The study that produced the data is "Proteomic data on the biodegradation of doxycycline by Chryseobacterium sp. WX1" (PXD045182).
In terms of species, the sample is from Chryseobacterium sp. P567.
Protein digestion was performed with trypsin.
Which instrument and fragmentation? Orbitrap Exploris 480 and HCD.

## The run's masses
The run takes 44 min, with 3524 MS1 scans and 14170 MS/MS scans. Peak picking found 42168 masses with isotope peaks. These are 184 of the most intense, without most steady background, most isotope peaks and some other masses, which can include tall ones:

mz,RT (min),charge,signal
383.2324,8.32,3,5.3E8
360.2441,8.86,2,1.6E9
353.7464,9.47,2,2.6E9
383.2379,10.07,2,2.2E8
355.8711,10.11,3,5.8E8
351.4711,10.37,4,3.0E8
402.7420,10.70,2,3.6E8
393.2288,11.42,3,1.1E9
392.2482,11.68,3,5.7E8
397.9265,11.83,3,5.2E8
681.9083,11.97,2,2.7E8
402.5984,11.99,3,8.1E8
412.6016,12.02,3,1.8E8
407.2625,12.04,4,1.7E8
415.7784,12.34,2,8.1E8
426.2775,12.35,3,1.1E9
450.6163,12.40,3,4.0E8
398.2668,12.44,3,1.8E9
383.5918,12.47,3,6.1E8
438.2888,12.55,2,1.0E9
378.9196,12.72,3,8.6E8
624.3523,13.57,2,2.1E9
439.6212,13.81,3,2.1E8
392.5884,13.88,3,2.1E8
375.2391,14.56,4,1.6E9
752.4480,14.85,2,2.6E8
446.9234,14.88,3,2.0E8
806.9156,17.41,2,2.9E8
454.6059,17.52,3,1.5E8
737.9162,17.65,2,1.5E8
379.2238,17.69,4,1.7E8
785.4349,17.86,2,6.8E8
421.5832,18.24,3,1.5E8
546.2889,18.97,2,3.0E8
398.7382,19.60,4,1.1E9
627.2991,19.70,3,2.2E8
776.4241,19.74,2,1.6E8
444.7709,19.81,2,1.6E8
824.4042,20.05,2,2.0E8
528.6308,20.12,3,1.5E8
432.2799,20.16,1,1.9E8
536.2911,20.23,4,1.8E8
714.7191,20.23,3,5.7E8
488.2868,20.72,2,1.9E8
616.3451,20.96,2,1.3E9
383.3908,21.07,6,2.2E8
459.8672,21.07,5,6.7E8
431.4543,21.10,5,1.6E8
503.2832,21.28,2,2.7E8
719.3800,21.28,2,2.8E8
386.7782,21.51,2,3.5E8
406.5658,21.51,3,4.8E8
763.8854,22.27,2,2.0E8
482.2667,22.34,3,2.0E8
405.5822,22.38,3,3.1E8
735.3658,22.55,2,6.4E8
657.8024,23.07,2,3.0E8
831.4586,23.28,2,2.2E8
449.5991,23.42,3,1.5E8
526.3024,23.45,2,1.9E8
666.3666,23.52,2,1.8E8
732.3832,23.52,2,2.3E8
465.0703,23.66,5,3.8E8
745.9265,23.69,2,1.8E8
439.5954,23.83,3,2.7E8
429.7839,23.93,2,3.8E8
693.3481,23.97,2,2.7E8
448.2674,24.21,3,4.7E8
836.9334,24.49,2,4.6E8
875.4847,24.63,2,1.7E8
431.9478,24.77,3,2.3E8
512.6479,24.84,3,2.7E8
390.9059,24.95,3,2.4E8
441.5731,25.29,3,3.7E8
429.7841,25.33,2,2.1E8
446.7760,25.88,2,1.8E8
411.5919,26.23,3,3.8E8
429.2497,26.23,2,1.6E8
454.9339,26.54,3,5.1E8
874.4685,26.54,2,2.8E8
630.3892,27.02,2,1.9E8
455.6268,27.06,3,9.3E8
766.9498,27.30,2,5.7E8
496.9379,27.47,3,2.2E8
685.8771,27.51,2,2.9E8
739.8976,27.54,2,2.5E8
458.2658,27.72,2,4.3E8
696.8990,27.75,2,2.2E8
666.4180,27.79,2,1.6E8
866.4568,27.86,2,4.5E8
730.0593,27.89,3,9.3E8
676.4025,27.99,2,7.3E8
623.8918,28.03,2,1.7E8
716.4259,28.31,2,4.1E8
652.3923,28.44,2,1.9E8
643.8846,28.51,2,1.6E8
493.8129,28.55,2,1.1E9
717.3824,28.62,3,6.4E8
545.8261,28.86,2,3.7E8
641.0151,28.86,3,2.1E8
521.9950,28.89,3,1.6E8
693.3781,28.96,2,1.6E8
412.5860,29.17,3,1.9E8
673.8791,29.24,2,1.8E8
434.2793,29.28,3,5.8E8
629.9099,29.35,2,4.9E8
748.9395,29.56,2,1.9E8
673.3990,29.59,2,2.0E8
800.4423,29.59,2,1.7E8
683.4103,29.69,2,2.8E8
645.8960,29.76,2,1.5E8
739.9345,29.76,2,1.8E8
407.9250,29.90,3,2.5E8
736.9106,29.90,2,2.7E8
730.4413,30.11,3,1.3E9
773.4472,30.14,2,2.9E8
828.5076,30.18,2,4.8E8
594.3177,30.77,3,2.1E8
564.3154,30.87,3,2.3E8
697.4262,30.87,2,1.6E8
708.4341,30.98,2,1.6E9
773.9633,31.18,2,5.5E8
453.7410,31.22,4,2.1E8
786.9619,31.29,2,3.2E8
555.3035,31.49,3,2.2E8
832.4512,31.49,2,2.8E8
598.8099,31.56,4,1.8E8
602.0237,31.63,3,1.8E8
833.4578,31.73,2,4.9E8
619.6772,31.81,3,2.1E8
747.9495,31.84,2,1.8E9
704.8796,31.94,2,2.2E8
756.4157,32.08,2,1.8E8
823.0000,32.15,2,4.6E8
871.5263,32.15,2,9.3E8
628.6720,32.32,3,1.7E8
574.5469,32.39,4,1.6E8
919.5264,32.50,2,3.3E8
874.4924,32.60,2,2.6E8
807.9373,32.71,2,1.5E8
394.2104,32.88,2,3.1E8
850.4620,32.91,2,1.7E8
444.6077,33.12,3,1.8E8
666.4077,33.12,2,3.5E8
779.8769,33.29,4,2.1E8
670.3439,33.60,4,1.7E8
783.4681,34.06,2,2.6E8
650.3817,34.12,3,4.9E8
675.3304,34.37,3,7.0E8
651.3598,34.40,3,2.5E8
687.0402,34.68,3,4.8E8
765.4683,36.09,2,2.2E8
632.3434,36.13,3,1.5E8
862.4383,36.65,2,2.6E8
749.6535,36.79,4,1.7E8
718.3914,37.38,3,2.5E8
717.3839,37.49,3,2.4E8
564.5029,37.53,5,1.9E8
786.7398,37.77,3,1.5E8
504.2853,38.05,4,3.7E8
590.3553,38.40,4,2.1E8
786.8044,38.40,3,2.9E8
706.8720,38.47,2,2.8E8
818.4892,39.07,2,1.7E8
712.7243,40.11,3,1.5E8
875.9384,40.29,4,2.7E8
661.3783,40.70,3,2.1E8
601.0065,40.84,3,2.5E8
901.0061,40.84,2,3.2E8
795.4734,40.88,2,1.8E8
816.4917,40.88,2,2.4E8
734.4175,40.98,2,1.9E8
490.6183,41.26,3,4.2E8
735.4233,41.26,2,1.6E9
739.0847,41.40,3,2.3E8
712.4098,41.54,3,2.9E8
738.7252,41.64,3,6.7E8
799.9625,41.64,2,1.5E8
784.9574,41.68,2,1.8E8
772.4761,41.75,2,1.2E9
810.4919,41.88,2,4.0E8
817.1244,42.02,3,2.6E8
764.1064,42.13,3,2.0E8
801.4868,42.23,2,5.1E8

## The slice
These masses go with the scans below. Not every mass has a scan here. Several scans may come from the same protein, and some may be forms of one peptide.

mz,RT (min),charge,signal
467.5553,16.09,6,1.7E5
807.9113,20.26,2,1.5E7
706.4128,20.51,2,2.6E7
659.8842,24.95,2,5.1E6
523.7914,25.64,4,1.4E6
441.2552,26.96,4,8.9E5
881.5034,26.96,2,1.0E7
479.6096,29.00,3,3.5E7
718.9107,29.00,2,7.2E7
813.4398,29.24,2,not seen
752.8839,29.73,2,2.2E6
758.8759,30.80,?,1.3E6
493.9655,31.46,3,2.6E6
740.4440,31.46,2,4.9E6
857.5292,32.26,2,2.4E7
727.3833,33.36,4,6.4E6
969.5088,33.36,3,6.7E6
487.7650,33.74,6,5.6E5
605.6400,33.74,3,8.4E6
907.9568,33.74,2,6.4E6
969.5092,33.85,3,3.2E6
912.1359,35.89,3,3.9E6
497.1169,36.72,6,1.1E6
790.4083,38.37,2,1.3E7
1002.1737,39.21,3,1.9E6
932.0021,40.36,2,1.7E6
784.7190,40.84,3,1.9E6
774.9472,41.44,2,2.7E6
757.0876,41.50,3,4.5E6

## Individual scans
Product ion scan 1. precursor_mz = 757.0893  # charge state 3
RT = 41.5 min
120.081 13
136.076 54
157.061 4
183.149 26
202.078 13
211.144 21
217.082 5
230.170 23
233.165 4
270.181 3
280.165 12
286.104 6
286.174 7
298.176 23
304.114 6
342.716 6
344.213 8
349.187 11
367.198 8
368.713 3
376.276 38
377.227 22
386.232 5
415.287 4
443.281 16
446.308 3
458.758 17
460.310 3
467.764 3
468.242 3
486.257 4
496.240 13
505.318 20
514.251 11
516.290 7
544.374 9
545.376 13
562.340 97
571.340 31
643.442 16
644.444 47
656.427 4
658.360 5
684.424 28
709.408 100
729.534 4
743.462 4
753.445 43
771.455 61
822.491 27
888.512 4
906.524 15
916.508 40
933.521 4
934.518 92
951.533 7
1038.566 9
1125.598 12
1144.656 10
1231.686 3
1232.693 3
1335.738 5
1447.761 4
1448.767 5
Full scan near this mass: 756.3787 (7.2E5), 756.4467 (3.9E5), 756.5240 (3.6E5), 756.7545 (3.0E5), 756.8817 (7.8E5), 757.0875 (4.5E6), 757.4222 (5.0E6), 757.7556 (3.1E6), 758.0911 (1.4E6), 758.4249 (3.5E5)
Match: [+229.1629]-NVQLSYPLSSEIFGEK[+229.1629]
Reliability: 99%
Assigned peaks: immonium F = 120.081; immonium Y = 136.076; internal-PL-CO = 183.149; internal-PL = 211.144; internal-SE = 217.082; cleaved tag = 230.170; internal-PLS-H2O = 280.165; internal-SSE-H2O = 286.104; internal-PLS = 298.176; internal-SSE = 304.114; b1 = 344.213; y1 = 376.276; a2 = 415.287; b2 = 443.281; y2 = 505.318; internal-PLSSE = 514.251; y3 = 562.340; b3 = 571.340; a4 = 656.427; b4 = 684.424; y4 = 709.408; a5 = 743.462; b5-H2O = 753.445; b5 = 771.455; y5 = 822.491; a6 = 906.524; b6-H2O = 916.508; y6-H2O = 933.521; b6 = 934.518; y6 = 951.533; y7 = 1038.566; y8 = 1125.598; b8 = 1144.656; b9 = 1231.686; b9 M+1 = 1232.693; y10 = 1335.738; b11 = 1447.761; b11 M+1 = 1448.767

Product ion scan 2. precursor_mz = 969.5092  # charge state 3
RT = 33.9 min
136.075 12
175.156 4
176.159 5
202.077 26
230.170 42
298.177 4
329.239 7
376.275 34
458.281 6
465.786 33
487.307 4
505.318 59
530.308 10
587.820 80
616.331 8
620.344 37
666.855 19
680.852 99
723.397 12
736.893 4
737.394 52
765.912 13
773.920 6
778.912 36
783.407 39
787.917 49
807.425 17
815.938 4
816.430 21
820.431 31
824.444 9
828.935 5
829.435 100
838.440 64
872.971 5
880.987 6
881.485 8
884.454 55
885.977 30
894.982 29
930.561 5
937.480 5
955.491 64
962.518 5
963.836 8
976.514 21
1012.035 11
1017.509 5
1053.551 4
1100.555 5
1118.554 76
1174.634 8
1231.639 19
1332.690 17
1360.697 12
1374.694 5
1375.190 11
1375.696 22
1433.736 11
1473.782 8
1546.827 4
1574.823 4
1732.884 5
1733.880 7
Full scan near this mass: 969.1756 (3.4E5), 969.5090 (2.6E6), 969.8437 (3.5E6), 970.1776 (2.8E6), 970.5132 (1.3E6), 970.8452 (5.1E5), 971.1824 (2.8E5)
Match: [+229.1629]-VEK[+229.1629]DEN[+0.9840]GEITTIYATYDEK[+229.1629]
Reliability: 99%
Assigned peaks: immonium Y = 136.075; cleaved tag = 230.170; b1 = 329.239; y1 = 376.275; b2 = 458.281; b4 2+ = 465.786; y2-H2O = 487.307; y2 = 505.318; b5 2+ = 530.308; b6 2+ = 587.820; b7 2+ = 616.331; y3 = 620.344; b8 2+ = 680.852; b9 2+ = 737.394; y11 2+ = 773.920; b10-H2O 2+ = 778.912; y4 = 783.407; b10 2+ = 787.917; b11-H2O 2+ = 829.435; b11 2+ = 838.440; y5 = 884.454; b12-H2O 2+ = 885.977; b12 2+ = 894.982; b4 = 930.561; y6-H2O = 937.480; y6 = 955.491; parent-NH3 3+ = 963.836; b13 2+ = 976.514; b14 2+ = 1012.035; b15-H2O 2+ = 1053.551; y7-H2O = 1100.555; y7 = 1118.554; b6 = 1174.634; y9 = 1332.690; b8 = 1360.697; y10 = 1433.736; b9 = 1473.782; y11 = 1546.827; b10 = 1574.823; y13 = 1732.884; y13 M+1 = 1733.880

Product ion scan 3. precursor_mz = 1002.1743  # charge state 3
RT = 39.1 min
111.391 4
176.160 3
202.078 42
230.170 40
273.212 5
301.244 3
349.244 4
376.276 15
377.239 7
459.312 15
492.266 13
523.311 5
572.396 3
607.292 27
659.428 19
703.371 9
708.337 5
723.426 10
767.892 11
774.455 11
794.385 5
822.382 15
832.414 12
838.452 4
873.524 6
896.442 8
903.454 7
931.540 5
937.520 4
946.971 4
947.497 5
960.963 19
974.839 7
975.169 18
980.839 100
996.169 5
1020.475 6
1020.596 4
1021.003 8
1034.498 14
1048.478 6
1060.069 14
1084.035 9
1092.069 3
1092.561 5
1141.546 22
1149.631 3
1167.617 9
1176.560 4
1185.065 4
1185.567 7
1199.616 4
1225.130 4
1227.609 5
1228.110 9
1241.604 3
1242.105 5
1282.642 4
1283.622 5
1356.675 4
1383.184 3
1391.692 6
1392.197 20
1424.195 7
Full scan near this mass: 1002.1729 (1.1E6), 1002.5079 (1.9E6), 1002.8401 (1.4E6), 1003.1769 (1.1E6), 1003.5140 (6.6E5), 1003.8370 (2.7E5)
Match: [+229.1629]-FDDTNPEK[+229.1629]EEQEFVDSIM[+15.9949]K[+229.1629]
Reliability: 99%
Assigned peaks: cleaved tag = 230.170; a1 = 349.244; y1 = 376.276; b1 = 377.239; y2-CH4SO = 459.312; b2 = 492.266; y2 = 523.311; y3-CH4SO = 572.396; b3 = 607.292; y4-CH4SO = 659.428; b8 2+ = 703.371; b4 = 708.337; y4 = 723.426; b9 2+ = 767.892; y5-CH4SO = 774.455; a5 = 794.385; b5 = 822.382; b10 2+ = 832.414; y5 = 838.452; y6-CH4SO = 873.524; b11 2+ = 896.442; y6 = 937.520; b12 2+ = 960.963; parent-CH4SO 3+ = 980.839; parent-H2O 3+ = 996.169; y7-CH4SO = 1020.596; b13 2+ = 1034.498; b7 = 1048.478; y14-CH4SO 2+ = 1060.069; b14 2+ = 1084.035; y14 2+ = 1092.069; y14 2+ M+1 = 1092.561; b15 2+ = 1141.546; y8-CH4SO = 1149.631; y16-CH4SO 2+ = 1167.617; b16 2+ = 1185.065; b16 2+ M+1 = 1185.567; y16 2+ = 1199.616; b17 2+ = 1241.604; b17 2+ M+1 = 1242.105

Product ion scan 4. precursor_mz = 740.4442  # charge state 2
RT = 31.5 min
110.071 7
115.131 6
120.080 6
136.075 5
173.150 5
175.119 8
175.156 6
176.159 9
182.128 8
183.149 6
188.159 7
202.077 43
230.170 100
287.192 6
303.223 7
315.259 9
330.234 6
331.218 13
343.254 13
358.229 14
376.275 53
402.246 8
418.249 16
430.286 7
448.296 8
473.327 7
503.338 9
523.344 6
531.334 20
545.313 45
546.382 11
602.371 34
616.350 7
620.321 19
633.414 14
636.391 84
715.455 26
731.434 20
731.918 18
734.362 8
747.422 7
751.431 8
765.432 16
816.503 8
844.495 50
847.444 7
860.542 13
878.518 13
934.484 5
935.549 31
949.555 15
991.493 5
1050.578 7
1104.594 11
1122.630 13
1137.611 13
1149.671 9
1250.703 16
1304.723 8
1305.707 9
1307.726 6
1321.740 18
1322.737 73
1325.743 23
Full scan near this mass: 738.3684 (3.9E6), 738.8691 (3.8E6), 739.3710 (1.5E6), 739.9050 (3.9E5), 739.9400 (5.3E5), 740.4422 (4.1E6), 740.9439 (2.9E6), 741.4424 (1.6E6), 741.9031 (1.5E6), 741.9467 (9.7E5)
Match: [+229.1629]-TSLALEPYK[+229.1629]
Reliability: 99%
Assigned peaks: immonium Y = 136.075; cleaved tag = 230.170; a1 = 303.223; b1 = 331.218; y1 = 376.275; b2 = 418.249; a3 = 503.338; b3 = 531.334; b4 = 602.371; y3 = 636.391; b5 = 715.455; parent-H2O 2+ = 731.434; y4-H2O = 747.422; y4 = 765.432; a6 = 816.503; b6 = 844.495; y5 = 878.518; y6 = 949.555; y8 = 1149.671

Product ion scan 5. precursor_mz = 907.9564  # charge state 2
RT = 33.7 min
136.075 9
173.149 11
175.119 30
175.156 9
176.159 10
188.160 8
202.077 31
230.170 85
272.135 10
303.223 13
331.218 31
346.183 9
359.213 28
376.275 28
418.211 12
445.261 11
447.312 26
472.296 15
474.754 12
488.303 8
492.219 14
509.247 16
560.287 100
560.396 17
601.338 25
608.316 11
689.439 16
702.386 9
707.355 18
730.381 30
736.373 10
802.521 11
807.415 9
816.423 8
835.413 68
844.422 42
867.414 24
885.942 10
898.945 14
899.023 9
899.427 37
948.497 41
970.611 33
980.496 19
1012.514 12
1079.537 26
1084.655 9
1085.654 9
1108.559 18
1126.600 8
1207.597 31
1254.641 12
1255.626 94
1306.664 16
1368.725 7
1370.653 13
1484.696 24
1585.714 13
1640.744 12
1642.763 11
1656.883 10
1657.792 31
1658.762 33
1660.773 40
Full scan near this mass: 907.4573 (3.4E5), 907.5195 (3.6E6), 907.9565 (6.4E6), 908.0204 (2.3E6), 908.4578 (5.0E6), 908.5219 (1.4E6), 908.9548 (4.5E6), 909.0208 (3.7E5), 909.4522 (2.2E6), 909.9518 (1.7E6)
Match: [+229.1629]-TNDFQIMQVYGNR
Reliability: 99%
Assigned peaks: immonium Y = 136.075; y1 = 175.119; cleaved tag = 230.170; y2-NH3 = 272.135; a1 = 303.223; b1 = 331.218; y3 = 346.183; b2 = 445.261; y4-NH3 = 492.219; y4 = 509.247; b3 = 560.287; y5 = 608.316; b4 = 707.355; y6 = 736.373; a5 = 807.415; b5 = 835.413; y7 = 867.414; parent-H2O 2+ = 898.945; b6 = 948.497; y8 = 980.496; b7 = 1079.537; y9 = 1108.559; b8 = 1207.597; y10 = 1255.626; b9 = 1306.664; y11 = 1370.653; y12 = 1484.696

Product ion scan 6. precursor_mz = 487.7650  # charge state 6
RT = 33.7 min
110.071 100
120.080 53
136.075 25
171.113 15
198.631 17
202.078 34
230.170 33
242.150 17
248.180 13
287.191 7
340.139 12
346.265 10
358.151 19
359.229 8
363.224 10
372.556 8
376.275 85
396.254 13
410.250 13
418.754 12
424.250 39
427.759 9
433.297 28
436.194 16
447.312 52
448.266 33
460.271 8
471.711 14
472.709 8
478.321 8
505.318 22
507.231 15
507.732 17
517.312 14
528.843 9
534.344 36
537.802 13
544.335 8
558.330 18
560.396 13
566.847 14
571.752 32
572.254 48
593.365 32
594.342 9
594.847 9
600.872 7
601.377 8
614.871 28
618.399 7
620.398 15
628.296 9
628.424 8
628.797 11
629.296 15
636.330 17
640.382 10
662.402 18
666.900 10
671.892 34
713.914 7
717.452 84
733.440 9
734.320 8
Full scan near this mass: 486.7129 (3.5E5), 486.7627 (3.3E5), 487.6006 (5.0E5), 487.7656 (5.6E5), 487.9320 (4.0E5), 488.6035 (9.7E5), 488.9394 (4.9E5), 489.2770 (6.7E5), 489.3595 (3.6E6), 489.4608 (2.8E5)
Match: [+229.1629]-GHPDLRPILNM[+15.9949]EDLGYHPMLK[+229.1629] as its M+1 isotope
Reliability: 99%
Assigned peaks: immonium H = 110.071; immonium Y = 136.075; internal-LG = 171.113; cleaved tag = 230.170; b1 = 287.191; internal-GYH = 358.151; y4 2+ = 359.229; b8 3+ = 372.556; y1 = 376.275; a2 = 396.254; b9 3+ = 410.250; b2 = 424.250; y5 2+ = 427.759; b10 3+ = 448.266; y7 2+ = 537.802; b8 2+ = 558.330; y8 2+ = 594.342; y8 2+ M+1 = 594.847; b9 2+ = 614.871; y3 = 620.398; b4 = 636.330; b10 2+ = 671.892; y4 = 717.452

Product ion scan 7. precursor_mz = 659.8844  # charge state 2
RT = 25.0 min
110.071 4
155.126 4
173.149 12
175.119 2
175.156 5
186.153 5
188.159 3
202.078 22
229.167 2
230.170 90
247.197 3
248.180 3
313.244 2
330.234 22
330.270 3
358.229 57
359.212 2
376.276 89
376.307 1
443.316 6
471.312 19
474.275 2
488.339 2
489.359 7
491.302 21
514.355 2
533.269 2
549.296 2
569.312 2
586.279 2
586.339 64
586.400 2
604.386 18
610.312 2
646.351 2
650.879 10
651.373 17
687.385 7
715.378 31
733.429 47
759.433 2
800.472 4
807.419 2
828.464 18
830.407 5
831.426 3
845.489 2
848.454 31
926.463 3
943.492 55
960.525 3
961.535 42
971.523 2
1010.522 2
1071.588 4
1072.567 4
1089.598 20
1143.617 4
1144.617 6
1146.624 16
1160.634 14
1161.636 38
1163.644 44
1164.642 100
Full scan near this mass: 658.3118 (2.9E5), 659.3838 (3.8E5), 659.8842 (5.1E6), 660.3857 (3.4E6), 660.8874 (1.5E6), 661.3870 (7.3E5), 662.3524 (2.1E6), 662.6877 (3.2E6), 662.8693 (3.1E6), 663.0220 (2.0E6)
Match: [+229.1629]-QLDEDIK[+229.1629]
Reliability: 98%
Assigned peaks: cleaved tag = 230.170; a1 = 330.234; b1 = 358.229; y1 = 376.276; a2 = 443.316; b2 = 471.312; y2 = 489.359; b3-NH3 = 569.312; b3 = 586.339; y3 = 604.386; parent-H2O 2+ = 650.879; parent-NH3 2+ = 651.373; a4 = 687.385; b4 = 715.378; y4 = 733.429; b5 = 830.407; y5-NH3 = 831.426; y5 = 848.454; b6-NH3 = 926.463; b6 = 943.492; y6 = 961.535

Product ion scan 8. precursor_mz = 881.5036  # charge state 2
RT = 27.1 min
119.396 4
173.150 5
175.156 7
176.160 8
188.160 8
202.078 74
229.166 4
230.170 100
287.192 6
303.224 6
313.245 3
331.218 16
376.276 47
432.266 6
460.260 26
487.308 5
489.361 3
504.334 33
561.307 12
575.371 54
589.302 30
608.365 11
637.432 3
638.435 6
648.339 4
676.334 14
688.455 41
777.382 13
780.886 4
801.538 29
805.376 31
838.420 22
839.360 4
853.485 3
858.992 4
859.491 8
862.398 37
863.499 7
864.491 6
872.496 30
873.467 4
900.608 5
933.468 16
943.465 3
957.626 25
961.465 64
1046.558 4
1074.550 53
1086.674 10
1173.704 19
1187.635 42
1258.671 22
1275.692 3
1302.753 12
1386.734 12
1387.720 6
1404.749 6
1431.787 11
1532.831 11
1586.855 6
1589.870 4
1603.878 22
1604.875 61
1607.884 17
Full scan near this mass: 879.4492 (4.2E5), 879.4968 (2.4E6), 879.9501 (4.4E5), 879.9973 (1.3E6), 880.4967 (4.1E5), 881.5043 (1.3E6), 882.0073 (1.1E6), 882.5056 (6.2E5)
Match: [+229.1629]-TEESEGVIIAQK[+229.1629]
Reliability: 99%
Assigned peaks: cleaved tag = 230.170; a1 = 303.224; b1 = 331.218; y1 = 376.276; a2 = 432.266; b2 = 460.260; y2-NH3 = 487.308; y2 = 504.334; a3 = 561.307; y3 = 575.371; b3 = 589.302; a4 = 648.339; b4 = 676.334; y4 = 688.455; a5 = 777.382; y5 = 801.538; b5 = 805.376; b6 = 862.398; parent-H2O 2+ = 872.496; y6 = 900.608; a7 = 933.468; b7-H2O = 943.465; y7 = 957.626; b7 = 961.465; a8 = 1046.558; b8 = 1074.550; y8 = 1086.674; y9 = 1173.704; b9 = 1187.635; b10 = 1258.671; y10 = 1302.753; b11 = 1386.734; y11 = 1431.787

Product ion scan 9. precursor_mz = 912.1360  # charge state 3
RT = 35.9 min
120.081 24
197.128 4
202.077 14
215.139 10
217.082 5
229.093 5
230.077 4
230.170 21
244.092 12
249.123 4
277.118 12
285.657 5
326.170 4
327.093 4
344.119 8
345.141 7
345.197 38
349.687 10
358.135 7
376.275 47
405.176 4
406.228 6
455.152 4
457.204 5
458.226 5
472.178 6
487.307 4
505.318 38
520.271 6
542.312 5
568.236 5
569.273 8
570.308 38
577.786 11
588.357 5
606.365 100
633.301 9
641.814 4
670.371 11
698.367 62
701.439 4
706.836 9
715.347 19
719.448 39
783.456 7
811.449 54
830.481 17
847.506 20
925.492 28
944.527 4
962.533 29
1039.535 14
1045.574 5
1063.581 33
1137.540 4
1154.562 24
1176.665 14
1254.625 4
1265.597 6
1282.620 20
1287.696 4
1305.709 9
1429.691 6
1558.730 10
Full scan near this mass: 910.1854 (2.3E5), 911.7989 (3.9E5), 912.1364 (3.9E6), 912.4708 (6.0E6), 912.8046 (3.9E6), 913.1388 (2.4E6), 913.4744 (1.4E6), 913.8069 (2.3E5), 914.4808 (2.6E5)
Match: [+229.1629]-DPQQLNNDQFELTDQLTEK[+229.1629]
Reliability: 99%
Assigned peaks: immonium F = 120.081; internal-LT-H2O = 197.128; internal-LT = 215.139; internal-TD = 217.082; internal-NN = 229.093; internal-ND = 230.077; cleaved tag = 230.170; internal-DQ = 244.092; internal-FE-CO = 249.123; internal-FE = 277.118; internal-NND = 344.119; internal-TDQ = 345.141; b1 = 345.197; internal-NDQ = 358.135; y1 = 376.275; internal-QFE = 405.176; internal-LNND = 457.204; internal-LTDQ = 458.226; internal-NNDQ = 472.178; y2-H2O = 487.307; y2 = 505.318; a3 = 542.312; b3 = 570.308; y3-H2O = 588.357; y3 = 606.365; a4 = 670.371; b4 = 698.367; y4-H2O = 701.439; y4 = 719.448; a5 = 783.456; b5 = 811.449; y5-NH3 = 830.481; y5 = 847.506; b6 = 925.492; y6-H2O = 944.527; y6 = 962.533; b7 = 1039.535; y7-H2O = 1045.574; y7 = 1063.581; b8-NH3 = 1137.540; b8 = 1154.562; y8 = 1176.665; a9 = 1254.625; b9-NH3 = 1265.597; b9 = 1282.620; y9-H2O = 1287.696; y9 = 1305.709; b10 = 1429.691; b11 = 1558.730

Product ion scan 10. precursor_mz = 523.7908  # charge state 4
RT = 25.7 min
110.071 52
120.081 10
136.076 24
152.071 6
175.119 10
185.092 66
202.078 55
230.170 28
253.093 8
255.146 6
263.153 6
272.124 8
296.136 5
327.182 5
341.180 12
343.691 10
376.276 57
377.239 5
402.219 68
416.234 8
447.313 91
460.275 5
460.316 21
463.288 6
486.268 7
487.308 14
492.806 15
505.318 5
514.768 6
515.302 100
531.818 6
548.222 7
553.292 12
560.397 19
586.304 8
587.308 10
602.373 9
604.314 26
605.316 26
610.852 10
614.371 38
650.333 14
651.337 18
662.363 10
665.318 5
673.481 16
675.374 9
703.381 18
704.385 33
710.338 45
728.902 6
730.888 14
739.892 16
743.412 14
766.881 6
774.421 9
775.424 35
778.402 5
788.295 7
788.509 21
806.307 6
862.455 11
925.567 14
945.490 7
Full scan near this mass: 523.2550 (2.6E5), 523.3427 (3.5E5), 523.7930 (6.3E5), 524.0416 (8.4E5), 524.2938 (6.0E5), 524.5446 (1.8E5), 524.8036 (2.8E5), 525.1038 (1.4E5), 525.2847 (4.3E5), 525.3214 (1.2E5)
Match: [+229.1629]-GDIVEQ[+0.9840]GTHHDLIAK[+229.1629]
Reliability: 98%
Assigned peaks: immonium H = 110.071; cleaved tag = 230.170; internal-HD = 253.093; internal-GTH = 296.136; y1 = 376.276; b2 = 402.219; y2 = 447.313; y6 2+ = 463.288; a3 = 487.308; b3 = 515.302; y7 2+ = 531.818; y3 = 560.397; y9 2+ = 610.852; b4 = 614.371; y4 = 673.481; y10 2+ = 675.374; b11 2+ = 710.338; y11-H2O 2+ = 730.888; y11 2+ = 739.892; b5 = 743.412; b12 2+ = 766.881; y5 = 788.509; y6 = 925.567

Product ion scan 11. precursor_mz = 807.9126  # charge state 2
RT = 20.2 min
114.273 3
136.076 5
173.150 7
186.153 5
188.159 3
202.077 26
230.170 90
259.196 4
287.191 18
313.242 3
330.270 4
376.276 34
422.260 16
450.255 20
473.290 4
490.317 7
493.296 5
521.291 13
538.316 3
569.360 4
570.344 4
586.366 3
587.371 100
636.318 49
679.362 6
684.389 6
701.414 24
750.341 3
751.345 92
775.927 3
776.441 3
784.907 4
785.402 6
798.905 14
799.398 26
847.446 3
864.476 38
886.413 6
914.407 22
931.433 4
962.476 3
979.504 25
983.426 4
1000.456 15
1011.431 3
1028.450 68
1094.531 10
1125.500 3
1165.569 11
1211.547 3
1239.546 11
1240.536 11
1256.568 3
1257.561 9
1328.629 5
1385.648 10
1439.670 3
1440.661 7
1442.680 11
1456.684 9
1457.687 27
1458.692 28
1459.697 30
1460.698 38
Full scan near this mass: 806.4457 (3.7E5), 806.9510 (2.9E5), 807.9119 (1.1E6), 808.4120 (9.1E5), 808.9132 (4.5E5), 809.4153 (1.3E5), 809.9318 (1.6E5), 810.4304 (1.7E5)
Match: [+229.1629]-GYADDYNPNK[+229.1629]
Reliability: 99%
Assigned peaks: immonium Y = 136.076; cleaved tag = 230.170; a1 = 259.196; b1 = 287.191; y1 = 376.276; a2 = 422.260; b2 = 450.255; y2-NH3 = 473.290; y2 = 490.317; a3 = 493.296; b3 = 521.291; y3-H2O = 569.360; y3-NH3 = 570.344; y3 = 587.371; b4 = 636.318; y4-NH3 = 684.389; y4 = 701.414; b5 = 751.345; parent-H2O 2+ = 798.905; parent-NH3 2+ = 799.398; y5-NH3 = 847.446; y5 = 864.476; a6 = 886.413; b6 = 914.407; y6-NH3 = 962.476; y6 = 979.504; a7 = 1000.456; b7-NH3 = 1011.431; b7 = 1028.450; y7 = 1094.531; b8 = 1125.500; y8 = 1165.569; a9 = 1211.547; b9 = 1239.546; y9 = 1328.629

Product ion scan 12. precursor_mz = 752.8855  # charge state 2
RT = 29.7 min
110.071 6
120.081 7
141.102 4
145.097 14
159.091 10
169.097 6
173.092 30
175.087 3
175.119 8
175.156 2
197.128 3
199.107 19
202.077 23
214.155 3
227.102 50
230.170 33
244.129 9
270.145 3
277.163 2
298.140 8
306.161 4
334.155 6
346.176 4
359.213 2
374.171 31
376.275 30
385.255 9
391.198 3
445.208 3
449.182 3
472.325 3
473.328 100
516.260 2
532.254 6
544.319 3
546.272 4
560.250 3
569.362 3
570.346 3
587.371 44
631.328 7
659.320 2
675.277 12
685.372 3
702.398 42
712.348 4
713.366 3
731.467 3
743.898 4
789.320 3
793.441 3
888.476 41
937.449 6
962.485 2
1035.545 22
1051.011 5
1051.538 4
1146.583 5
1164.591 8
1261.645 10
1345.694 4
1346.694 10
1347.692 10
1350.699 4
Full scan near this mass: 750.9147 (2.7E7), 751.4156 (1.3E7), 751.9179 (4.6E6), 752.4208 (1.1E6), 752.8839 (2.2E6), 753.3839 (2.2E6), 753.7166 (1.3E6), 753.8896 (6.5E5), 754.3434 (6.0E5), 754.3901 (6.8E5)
Match: TAAPEFWDNPK[+229.1629]
Reliability: 99%
Assigned peaks: immonium F = 120.081; internal-AP-CO = 141.102; a2 = 145.097; immonium W = 159.091; internal-AP = 169.097; b2 = 173.092; internal-PE-CO = 199.107; internal-PE = 227.102; cleaved tag = 230.170; b3 = 244.129; internal-APE = 298.140; internal-FW-CO = 306.161; internal-FW = 334.155; internal-PEF = 374.171; y1 = 376.275; internal-APEF = 445.208; internal-FWD = 449.182; y2 = 473.328; internal-PEFW = 560.250; y3-H2O = 569.362; y3-NH3 = 570.346; y3 = 587.371; y8 2+ = 631.328; internal-PEFWD = 675.277; y4-NH3 = 685.372; y4 = 702.398; internal-PEFWDN = 789.320; y5 = 888.476; y6 = 1035.545; y7-H2O = 1146.583; y7 = 1164.591; y8 = 1261.645

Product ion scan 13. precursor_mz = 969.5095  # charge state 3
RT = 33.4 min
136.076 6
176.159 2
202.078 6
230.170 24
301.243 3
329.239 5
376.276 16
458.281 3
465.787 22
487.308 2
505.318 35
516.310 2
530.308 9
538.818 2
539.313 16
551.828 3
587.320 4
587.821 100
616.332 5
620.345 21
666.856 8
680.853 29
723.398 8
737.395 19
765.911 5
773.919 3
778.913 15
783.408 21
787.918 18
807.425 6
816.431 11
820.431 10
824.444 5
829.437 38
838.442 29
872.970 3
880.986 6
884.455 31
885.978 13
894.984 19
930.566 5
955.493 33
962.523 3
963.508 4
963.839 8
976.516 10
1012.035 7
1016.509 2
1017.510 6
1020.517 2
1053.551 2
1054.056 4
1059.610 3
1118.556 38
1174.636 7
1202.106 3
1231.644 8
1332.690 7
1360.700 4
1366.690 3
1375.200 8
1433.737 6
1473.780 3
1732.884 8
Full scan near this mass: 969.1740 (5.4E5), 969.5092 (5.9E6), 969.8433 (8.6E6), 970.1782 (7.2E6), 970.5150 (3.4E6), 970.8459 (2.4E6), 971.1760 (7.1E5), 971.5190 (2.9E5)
Same precursor as scan 2. The peaks in common include that scan's y4, y5, y6, y7, y9, y10, y11 2+ and y13.
Match: [+229.1629]-VEK[+229.1629]DEN[+0.9840]GEITTIYATYDEK[+229.1629]
Reliability: 99%
Assigned peaks: immonium Y = 136.076; cleaved tag = 230.170; a1 = 301.243; b1 = 329.239; y1 = 376.276; b2 = 458.281; b4 2+ = 465.787; y2-H2O = 487.308; y2 = 505.318; b5 2+ = 530.308; b6 2+ = 587.821; b7 2+ = 616.332; y3 = 620.345; b8 2+ = 680.853; b9 2+ = 737.395; y11 2+ = 773.919; b10-H2O 2+ = 778.913; y4 = 783.408; b10 2+ = 787.918; b11-H2O 2+ = 829.437; b11 2+ = 838.442; y5 = 884.455; b12-H2O 2+ = 885.978; b12 2+ = 894.984; b4 = 930.566; y6 = 955.493; parent-H2O 3+ = 963.508; parent-NH3 3+ = 963.839; b13 2+ = 976.516; b14 2+ = 1012.035; b15-H2O 2+ = 1053.551; b15-H2O 2+ M+1 = 1054.056; b5 = 1059.610; y7 = 1118.556; b6 = 1174.636; y9 = 1332.690; b8 = 1360.700; y10 = 1433.737; b9 = 1473.780; y13 = 1732.884

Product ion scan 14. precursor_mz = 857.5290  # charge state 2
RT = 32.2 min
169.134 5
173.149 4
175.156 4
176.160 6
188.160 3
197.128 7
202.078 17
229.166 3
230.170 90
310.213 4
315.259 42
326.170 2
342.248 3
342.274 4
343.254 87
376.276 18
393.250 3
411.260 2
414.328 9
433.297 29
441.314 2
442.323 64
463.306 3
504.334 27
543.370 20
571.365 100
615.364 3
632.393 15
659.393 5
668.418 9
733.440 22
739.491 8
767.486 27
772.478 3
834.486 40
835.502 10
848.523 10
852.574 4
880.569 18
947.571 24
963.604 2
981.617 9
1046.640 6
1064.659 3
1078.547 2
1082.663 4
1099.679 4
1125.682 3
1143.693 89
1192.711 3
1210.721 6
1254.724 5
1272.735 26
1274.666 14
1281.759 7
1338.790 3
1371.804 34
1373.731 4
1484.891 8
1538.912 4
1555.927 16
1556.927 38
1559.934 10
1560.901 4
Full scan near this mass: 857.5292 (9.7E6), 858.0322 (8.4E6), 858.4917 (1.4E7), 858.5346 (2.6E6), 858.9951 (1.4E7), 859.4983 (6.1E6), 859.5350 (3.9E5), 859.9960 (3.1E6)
Match: [+229.1629]-IVEPVITTQAGK[+229.1629]
Reliability: 99%
Assigned peaks: internal-PV-CO = 169.134; internal-PV = 197.128; cleaved tag = 230.170; internal-PVI = 310.213; a1 = 315.259; internal-VEP = 326.170; b1 = 343.254; y1 = 376.276; internal-PVIT = 411.260; a2 = 414.328; y2 = 433.297; b2 = 442.323; y3 = 504.334; a3 = 543.370; b3 = 571.365; y4-NH3 = 615.364; y4 = 632.393; b4 = 668.418; y5 = 733.440; a5 = 739.491; b5 = 767.486; y6 = 834.486; parent-H2O 2+ = 848.523; a6 = 852.574; b6 = 880.569; y7 = 947.571; b7-H2O = 963.604; b7 = 981.617; y8 = 1046.640; b8-H2O = 1064.659; b8 = 1082.663; y9-H2O = 1125.682; y9 = 1143.693; b9-H2O = 1192.711; b9 = 1210.721; y10-H2O = 1254.724; y10 = 1272.735; b10 = 1281.759; b11 = 1338.790; y11 = 1371.804

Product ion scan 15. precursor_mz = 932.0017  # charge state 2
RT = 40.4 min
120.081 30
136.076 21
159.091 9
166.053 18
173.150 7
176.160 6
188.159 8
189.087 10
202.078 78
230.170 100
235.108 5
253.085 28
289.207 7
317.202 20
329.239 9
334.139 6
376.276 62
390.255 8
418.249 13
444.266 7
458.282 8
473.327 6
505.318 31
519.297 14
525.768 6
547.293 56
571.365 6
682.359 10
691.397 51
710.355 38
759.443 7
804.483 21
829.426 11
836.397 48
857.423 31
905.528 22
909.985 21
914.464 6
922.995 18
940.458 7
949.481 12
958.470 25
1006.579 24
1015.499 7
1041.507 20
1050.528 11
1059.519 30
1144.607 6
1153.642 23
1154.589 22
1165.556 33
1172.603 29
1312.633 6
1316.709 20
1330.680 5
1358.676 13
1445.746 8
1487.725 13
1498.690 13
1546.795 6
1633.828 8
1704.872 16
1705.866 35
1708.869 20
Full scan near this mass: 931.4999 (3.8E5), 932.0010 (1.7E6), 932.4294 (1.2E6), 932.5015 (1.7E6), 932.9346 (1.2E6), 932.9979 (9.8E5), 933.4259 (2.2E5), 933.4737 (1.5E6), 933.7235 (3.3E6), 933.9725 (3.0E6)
Match: [+229.1629]-STEYFTTLWEK[+229.1629]
Reliability: 99%
Assigned peaks: immonium F = 120.081; immonium Y = 136.076; immonium W = 159.091; cleaved tag = 230.170; a1 = 289.207; b1 = 317.202; y1 = 376.276; a2 = 390.255; b2 = 418.249; y5-H2O 2+ = 444.266; y2 = 505.318; a3 = 519.297; b3 = 547.293; a4 = 682.359; y3 = 691.397; b4 = 710.355; y4 = 804.483; a5 = 829.426; b5 = 857.423; y5 = 905.528; parent-H2O 2+ = 922.995; b6-H2O = 940.458; b6 = 958.470; y6 = 1006.579; b7-H2O = 1041.507; b7 = 1059.519; a8 = 1144.607; y7 = 1153.642; b8-H2O = 1154.589; b8 = 1172.603; y8 = 1316.709; a9 = 1330.680; b9 = 1358.676; y9 = 1445.746; b10 = 1487.725; y10 = 1546.795

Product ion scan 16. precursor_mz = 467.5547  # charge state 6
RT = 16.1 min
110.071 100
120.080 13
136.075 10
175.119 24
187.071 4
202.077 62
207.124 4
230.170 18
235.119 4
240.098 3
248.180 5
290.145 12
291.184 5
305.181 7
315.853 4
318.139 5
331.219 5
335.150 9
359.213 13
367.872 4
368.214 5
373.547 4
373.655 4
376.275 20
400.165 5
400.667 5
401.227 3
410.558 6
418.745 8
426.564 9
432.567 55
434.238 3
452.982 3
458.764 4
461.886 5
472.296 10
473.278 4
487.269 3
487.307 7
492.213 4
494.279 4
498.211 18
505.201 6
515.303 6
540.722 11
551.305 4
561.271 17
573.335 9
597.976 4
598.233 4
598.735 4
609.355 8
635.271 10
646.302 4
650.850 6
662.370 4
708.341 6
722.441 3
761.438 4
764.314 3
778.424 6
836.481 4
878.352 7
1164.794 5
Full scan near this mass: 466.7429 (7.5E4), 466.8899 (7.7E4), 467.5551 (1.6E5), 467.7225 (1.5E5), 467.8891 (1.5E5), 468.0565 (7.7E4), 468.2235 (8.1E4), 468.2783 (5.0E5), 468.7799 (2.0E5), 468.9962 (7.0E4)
Match: [+229.1629]-ELHLNHQQAPHAN[+0.9840]AMNEHYC[+57.0215]R
Reliability: 90%
Assigned peaks: immonium H = 110.071; immonium Y = 136.075; y1 = 175.119; internal-AN[+0.9840] = 187.071; internal-PH-CO = 207.124; cleaved tag = 230.170; internal-PH = 235.119; b3 2+ = 305.181; y4 2+ = 318.139; a1 = 331.219; y2 = 335.150; b1 = 359.213; b7 3+ = 367.872; y5-H2O 2+ = 373.655; b8 3+ = 410.558; b5 2+ = 418.745; b9 3+ = 434.238; b2 = 472.296; b6 2+ = 487.269; y3 = 498.211; y7 2+ = 505.201; y8 2+ = 540.722; b7 2+ = 551.305; b14 3+ = 597.976; y9 2+ = 598.233; y9 2+ M+1 = 598.735; b3 = 609.355; y4 = 635.271; b9 2+ = 650.850; b4 = 722.441; y5 = 764.314; b5 = 836.481; y6 = 878.352

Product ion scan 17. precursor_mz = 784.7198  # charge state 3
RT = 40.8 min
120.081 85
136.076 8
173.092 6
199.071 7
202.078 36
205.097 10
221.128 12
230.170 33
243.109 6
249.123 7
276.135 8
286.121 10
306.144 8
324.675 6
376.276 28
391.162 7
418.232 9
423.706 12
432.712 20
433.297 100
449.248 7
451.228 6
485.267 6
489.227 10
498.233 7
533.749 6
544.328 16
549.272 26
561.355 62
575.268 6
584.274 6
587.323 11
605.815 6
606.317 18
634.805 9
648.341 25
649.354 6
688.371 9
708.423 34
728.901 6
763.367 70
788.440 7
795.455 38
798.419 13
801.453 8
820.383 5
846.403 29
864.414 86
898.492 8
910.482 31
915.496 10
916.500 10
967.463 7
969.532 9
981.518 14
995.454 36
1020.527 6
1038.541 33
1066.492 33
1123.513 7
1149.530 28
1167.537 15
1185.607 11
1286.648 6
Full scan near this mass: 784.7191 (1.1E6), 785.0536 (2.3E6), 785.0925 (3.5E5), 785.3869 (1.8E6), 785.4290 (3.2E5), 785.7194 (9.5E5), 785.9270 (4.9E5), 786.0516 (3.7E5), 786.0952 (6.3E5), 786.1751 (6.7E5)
Match: [+229.1629]-GMMVDTMATFGADSFQGK[+229.1629]
Reliability: 99%
Assigned peaks: immonium F = 120.081; internal-AT = 173.092; internal-FG = 205.097; internal-TF-CO = 221.128; cleaved tag = 230.170; internal-TF = 249.123; internal-FQ = 276.135; internal-TFG = 306.144; y1 = 376.276; internal-FGAD = 391.162; b2 = 418.232; y2 = 433.297; y3-NH3 = 544.328; b3 = 549.272; y3 = 561.355; b4 = 648.341; y4 = 708.423; b5 = 763.367; y5 = 795.455; b6-H2O = 846.403; b6 = 864.414; y6 = 910.482; a7 = 967.463; y7 = 981.518; b7 = 995.454; y8-H2O = 1020.527; y8 = 1038.541; b8 = 1066.492; b9-H2O = 1149.530; b9 = 1167.537; y9 = 1185.607; y10 = 1286.648

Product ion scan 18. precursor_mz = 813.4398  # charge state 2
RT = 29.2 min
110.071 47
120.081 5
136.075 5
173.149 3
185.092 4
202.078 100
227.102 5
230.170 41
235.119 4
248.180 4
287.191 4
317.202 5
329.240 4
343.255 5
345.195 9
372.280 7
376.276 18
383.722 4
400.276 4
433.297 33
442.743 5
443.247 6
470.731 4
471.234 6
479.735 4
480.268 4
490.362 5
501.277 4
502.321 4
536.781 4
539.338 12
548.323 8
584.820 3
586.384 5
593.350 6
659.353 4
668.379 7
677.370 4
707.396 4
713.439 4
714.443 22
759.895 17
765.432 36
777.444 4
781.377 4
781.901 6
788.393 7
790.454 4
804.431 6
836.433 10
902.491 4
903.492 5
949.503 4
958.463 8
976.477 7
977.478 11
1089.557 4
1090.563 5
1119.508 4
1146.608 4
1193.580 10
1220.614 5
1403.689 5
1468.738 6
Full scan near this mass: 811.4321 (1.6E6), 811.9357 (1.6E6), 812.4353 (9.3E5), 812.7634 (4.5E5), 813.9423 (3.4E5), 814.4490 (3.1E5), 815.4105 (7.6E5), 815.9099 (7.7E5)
Match: [+229.1629]-SYLNEIEN[+0.9840]GK[+229.1629]
Reliability: 99%
Assigned peaks: immonium Y = 136.075; cleaved tag = 230.170; b1 = 317.202; y1 = 376.276; y2 = 433.297; b2 = 480.268; y3 = 548.323; b3 = 593.350; y4-H2O = 659.353; y4 = 677.370; b4 = 707.396; y5 = 790.454; parent-H2O 2+ = 804.431; b5 = 836.433; b6 = 949.503; y8 = 1146.608; b8 = 1193.580

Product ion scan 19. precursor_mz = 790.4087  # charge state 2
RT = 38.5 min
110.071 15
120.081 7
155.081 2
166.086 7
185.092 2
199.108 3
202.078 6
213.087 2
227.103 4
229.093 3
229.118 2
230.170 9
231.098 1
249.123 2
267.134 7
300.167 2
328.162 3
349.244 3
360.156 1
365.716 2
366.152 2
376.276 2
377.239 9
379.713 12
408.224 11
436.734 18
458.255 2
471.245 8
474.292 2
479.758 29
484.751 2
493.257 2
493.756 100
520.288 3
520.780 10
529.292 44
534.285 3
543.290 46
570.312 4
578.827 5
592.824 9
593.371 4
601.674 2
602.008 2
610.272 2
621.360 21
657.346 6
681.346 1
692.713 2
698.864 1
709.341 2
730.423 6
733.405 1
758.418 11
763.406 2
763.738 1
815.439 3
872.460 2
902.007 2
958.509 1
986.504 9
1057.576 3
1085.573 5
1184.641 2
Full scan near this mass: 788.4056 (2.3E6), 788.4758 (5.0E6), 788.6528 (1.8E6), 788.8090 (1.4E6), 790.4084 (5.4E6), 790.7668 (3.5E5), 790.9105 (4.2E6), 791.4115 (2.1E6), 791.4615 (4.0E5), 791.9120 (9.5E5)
Match: [+229.1629]-FPFHGGNVVETF
Reliability: 99%
Assigned peaks: immonium H = 110.071; immonium F = 120.081; y1 = 166.086; internal-ET-H2O = 213.087; internal-GGN = 229.093; internal-VE = 229.118; cleaved tag = 230.170; internal-ET = 231.098; y2-H2O = 249.123; y2 = 267.134; internal-GGNV = 328.162; a1 = 349.244; internal-HGGN = 366.152; b1 = 377.239; b6 2+ = 436.734; b2 = 474.292; b7-H2O 2+ = 484.751; b7 2+ = 493.756; b8-H2O 2+ = 534.285; b8 2+ = 543.290; b9 2+ = 592.824; internal-PFHGGN = 610.272; b3 = 621.360; b10 2+ = 657.346; b11-H2O 2+ = 698.864; a4 = 730.423; b4 = 758.418; b5 = 815.439; b6 = 872.460; a7 = 958.509; b7 = 986.504; a8 = 1057.576; b8 = 1085.573; b9 = 1184.641

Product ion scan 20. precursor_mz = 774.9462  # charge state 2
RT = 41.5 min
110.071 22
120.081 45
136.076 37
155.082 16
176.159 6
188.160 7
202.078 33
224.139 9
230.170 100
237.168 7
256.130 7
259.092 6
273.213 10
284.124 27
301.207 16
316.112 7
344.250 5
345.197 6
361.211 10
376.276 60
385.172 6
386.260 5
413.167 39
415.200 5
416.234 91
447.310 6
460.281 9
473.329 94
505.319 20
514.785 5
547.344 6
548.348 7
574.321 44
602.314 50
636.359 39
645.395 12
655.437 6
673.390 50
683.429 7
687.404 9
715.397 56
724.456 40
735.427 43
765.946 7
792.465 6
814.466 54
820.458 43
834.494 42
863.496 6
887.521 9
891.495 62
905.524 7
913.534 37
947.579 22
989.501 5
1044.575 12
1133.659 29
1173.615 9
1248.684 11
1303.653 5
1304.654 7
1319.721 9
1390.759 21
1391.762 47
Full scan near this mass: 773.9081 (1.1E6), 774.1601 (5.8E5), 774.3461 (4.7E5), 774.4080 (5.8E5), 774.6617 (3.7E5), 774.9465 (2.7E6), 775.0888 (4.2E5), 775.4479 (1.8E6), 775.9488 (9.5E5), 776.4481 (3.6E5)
Match: [+229.1629]-ADWIVVMEK[+229.1629]
Reliability: 99%
Assigned peaks: cleaved tag = 230.170; a1 = 273.213; b1 = 301.207; y1 = 376.276; internal-DWI = 415.200; b2 = 416.234; y2 = 505.319; a3 = 574.321; b3 = 602.314; y3 = 636.359; a4 = 687.404; b4 = 715.397; y4 = 735.427; parent-H2O 2+ = 765.946; b5 = 814.466; y5 = 834.494; b6 = 913.534; y6 = 947.579; b7 = 1044.575; y7 = 1133.659; b8 = 1173.615; y8 = 1248.684

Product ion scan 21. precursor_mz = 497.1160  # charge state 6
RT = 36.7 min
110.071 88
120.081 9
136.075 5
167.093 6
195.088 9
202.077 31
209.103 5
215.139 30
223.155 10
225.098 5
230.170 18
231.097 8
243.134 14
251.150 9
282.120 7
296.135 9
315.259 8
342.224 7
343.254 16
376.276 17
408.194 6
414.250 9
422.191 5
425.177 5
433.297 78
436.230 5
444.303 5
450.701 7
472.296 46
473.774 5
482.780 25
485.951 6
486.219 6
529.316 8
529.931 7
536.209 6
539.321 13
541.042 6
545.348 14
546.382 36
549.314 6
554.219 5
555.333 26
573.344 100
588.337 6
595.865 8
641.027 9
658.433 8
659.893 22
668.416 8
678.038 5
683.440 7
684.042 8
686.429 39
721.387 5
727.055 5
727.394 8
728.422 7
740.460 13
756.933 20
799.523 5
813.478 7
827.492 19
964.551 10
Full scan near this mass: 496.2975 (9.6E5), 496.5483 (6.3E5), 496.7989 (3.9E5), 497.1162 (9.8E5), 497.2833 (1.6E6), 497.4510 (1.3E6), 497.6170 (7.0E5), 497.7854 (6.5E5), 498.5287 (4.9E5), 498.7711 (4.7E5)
Match: [+229.1629]-IETILEESAHIGHGAIIHSGHIGK[+229.1629]
Reliability: 99%
Assigned peaks: immonium H = 110.071; internal-GH-CO = 167.093; internal-GH = 195.088; internal-AH = 209.103; internal-TI = 215.139; internal-HI-CO = 223.155; internal-HS = 225.098; cleaved tag = 230.170; internal-ET = 231.097; internal-LE = 243.134; internal-HI = 251.150; internal-HSG = 282.120; internal-SAH = 296.135; a1 = 315.259; y4 2+ = 342.224; b1 = 343.254; y1 = 376.276; y6 2+ = 414.250; internal-ESAH = 425.177; y2 = 433.297; a2 = 444.303; b2 = 472.296; y7-H2O 2+ = 473.774; y7 2+ = 482.780; y12 3+ = 485.951; y8 2+ = 539.321; a3 = 545.348; y3 = 546.382; b3-H2O = 555.333; b3 = 573.344; y15 3+ = 588.337; y9 2+ = 595.865; y17 3+ = 641.027; a4 = 658.433; y11 2+ = 659.893; b4-H2O = 668.416; y4 = 683.440; y18 3+ = 684.042; b4 = 686.429; y19 3+ = 727.055; y19 3+ M+1 = 727.394; y12 2+ = 728.422; y5 = 740.460; y13 2+ = 756.933; y14 2+ = 813.478; y6 = 827.492; y7 = 964.551

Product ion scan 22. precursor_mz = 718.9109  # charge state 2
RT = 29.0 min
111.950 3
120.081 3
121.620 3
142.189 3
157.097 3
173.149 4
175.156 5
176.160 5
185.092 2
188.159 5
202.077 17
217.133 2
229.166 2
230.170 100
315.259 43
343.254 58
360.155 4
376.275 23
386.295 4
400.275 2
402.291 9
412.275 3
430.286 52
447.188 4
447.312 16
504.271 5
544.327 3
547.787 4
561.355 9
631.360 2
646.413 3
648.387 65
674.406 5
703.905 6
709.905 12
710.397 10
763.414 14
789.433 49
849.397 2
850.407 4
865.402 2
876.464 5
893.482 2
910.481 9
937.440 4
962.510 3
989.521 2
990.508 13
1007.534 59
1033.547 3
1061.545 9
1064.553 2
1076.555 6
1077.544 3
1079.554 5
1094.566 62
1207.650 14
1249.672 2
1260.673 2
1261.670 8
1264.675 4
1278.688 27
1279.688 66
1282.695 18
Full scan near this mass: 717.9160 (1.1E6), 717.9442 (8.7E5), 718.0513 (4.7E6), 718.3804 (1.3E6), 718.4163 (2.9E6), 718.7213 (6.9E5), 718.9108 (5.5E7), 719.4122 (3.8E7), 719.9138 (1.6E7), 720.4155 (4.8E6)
Match: [+229.1629]-ISPFDSNAK[+229.1629]
Reliability: 99%
Assigned peaks: immonium F = 120.081; internal-SP-CO = 157.097; internal-SP = 185.092; cleaved tag = 230.170; a1 = 315.259; b1 = 343.254; internal-PFD = 360.155; y1 = 376.275; a2 = 402.291; b2-H2O = 412.275; b2 = 430.286; internal-SPFD = 447.188; y2 = 447.312; y7 2+ = 504.271; y3-NH3 = 544.327; y8 2+ = 547.787; y3 = 561.355; y4-NH3 = 631.360; a4 = 646.413; y4 = 648.387; b4 = 674.406; parent-H2O 2+ = 709.905; parent-NH3 2+ = 710.397; y5 = 763.414; b5 = 789.433; b6 = 876.464; y6 = 910.481; a7 = 962.510; y7-H2O = 989.521; b7 = 990.508; y7 = 1007.534; a8 = 1033.547; b8 = 1061.545; y8-H2O = 1076.555; y8-NH3 = 1077.544; y8 = 1094.566

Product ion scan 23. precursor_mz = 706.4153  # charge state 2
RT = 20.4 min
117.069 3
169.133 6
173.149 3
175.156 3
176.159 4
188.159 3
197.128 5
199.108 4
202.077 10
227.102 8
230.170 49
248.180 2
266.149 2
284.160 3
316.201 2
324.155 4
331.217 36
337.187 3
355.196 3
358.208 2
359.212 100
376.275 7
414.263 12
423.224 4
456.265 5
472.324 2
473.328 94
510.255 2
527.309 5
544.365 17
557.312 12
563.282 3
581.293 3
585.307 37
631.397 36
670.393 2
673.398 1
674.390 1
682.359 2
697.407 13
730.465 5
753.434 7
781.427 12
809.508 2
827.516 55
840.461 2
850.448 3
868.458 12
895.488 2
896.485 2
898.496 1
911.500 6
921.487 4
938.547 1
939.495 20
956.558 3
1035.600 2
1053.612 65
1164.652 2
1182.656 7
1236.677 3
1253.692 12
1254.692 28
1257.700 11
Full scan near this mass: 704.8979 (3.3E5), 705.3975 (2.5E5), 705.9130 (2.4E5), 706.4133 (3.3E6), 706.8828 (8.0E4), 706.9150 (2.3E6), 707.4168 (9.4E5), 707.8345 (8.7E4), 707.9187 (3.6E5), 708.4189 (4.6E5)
Match: no reliable match

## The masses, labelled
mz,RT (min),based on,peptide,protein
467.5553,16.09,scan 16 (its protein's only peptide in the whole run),[+229.1629]-ELHLNHQQAPHAN[+0.9840]AMNEHYC[+57.0215]R,XRE family transcriptional regulator (A0A411DK35) (rests on one peptide)
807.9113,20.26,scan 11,[+229.1629]-GYADDYNPNK[+229.1629],Alpha-2-macroglobulin domain-containing protein (A0A411DIF3)
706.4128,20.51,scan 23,unknown,-
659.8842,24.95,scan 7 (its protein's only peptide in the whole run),[+229.1629]-QLDEDIK[+229.1629],Baseplate J/gp47 family protein (A0ABN7CBS8) (rests on one peptide)
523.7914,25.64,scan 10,[+229.1629]-GDIVEQ[+0.9840]GTHHDLIAK[+229.1629],ABC transporter ATP-binding protein (A0A411DRF2)
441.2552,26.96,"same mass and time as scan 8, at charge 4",[+229.1629]-TEESEGVIIAQK[+229.1629],LPS-assembly protein LptD (A0A411DNL7)
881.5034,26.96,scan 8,[+229.1629]-TEESEGVIIAQK[+229.1629],LPS-assembly protein LptD (A0A411DNL7)
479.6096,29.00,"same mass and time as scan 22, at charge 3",[+229.1629]-ISPFDSNAK[+229.1629],prfB
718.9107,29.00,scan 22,[+229.1629]-ISPFDSNAK[+229.1629],prfB
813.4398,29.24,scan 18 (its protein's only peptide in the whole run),[+229.1629]-SYLNEIEN[+0.9840]GK[+229.1629],XRE family transcriptional regulator (A0A411DK35) (rests on one peptide)
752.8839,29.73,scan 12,TAAPEFWDNPK[+229.1629],prfB
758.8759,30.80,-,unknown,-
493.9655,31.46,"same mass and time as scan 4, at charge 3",[+229.1629]-TSLALEPYK[+229.1629],LPS-assembly protein LptD (A0A411DNL7)
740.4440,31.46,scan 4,[+229.1629]-TSLALEPYK[+229.1629],LPS-assembly protein LptD (A0A411DNL7)
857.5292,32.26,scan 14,[+229.1629]-IVEPVITTQAGK[+229.1629],LPS-assembly protein LptD (A0A411DNL7)
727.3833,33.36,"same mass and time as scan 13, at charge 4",[+229.1629]-VEK[+229.1629]DEN[+0.9840]GEITTIYATYDEK[+229.1629],Glutamine--tRNA ligase (A0A411DJ36)
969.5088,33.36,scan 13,[+229.1629]-VEK[+229.1629]DEN[+0.9840]GEITTIYATYDEK[+229.1629],Glutamine--tRNA ligase (A0A411DJ36)
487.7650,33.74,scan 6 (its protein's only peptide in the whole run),[+229.1629]-GHPDLRPILNM[+15.9949]EDLGYHPMLK[+229.1629] as its M+1 isotope,nuoC (rests on one peptide)
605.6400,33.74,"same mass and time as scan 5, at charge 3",[+229.1629]-TNDFQIMQVYGNR,Alpha-2-macroglobulin domain-containing protein (A0A411DIF3)
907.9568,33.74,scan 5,[+229.1629]-TNDFQIMQVYGNR,Alpha-2-macroglobulin domain-containing protein (A0A411DIF3)
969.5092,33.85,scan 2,[+229.1629]-VEK[+229.1629]DEN[+0.9840]GEITTIYATYDEK[+229.1629],Glutamine--tRNA ligase (A0A411DJ36)
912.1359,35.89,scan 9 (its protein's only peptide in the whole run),[+229.1629]-DPQQLNNDQFELTDQLTEK[+229.1629],DUF4153 domain-containing protein (A0A411DTJ6) (rests on one peptide)
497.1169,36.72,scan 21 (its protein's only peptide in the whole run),[+229.1629]-IETILEESAHIGHGAIIHSGHIGK[+229.1629],Transferase hexapeptide repeat family protein (A0A1Z3W7U0) (rests on one peptide)
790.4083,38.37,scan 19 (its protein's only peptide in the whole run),[+229.1629]-FPFHGGNVVETF,NADPH-dependent oxidoreductase (A0AAD0YQ75) (rests on one peptide)
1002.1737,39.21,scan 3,[+229.1629]-FDDTNPEK[+229.1629]EEQEFVDSIM[+15.9949]K[+229.1629],Glutamine--tRNA ligase (A0A411DJ36)
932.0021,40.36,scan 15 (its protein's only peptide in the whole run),[+229.1629]-STEYFTTLWEK[+229.1629],ung (rests on one peptide)
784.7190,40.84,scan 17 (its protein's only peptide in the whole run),[+229.1629]-GMMVDTMATFGADSFQGK[+229.1629],Spore maturation protein (A0A1Z3W6D3) (rests on one peptide)
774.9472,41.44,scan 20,[+229.1629]-ADWIVVMEK[+229.1629],ABC transporter ATP-binding protein (A0A411DRF2)
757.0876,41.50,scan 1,[+229.1629]-NVQLSYPLSSEIFGEK[+229.1629],LPS-assembly protein LptD (A0A411DNL7)

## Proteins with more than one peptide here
- Scans 1, 4, 8 and 14: 4 peptides of LPS-assembly protein LptD (EU348_12510, A0A411DNL7, Chryseobacterium indologenes). These scans cover residues 113-124, 147-158, 672-680 and 705-720 of its 861 residues.
- Scans 2, 3 and 13: 2 peptides of Glutamine--tRNA ligase (EU348_03950, A0A411DJ36, Chryseobacterium indologenes). These scans cover residues 66-84 and 425-443 of its 557 residues.
- Scans 5 and 11: 2 peptides of Alpha-2-macroglobulin domain-containing protein (EU348_02905, A0A411DIF3, Chryseobacterium indologenes). These scans cover residues 522-544 of its 1977 residues.
- Scans 10 and 20: 2 peptides of ABC transporter ATP-binding protein (EU348_17660, A0A411DRF2, Chryseobacterium indologenes). These scans cover residues 575-598 of its 612 residues.
- Scans 12 and 22: 2 peptides of Peptide chain release factor 2 (prfB, A0A411DLD5, Chryseobacterium indologenes). These scans cover residues 37-47 and 198-206 of its 370 residues.
- Scans 16 and 18: 2 peptides of XRE family transcriptional regulator (EU348_05695, A0A411DK35, Chryseobacterium indologenes). These scans cover residues 39-48 and 350-370 of its 493 residues.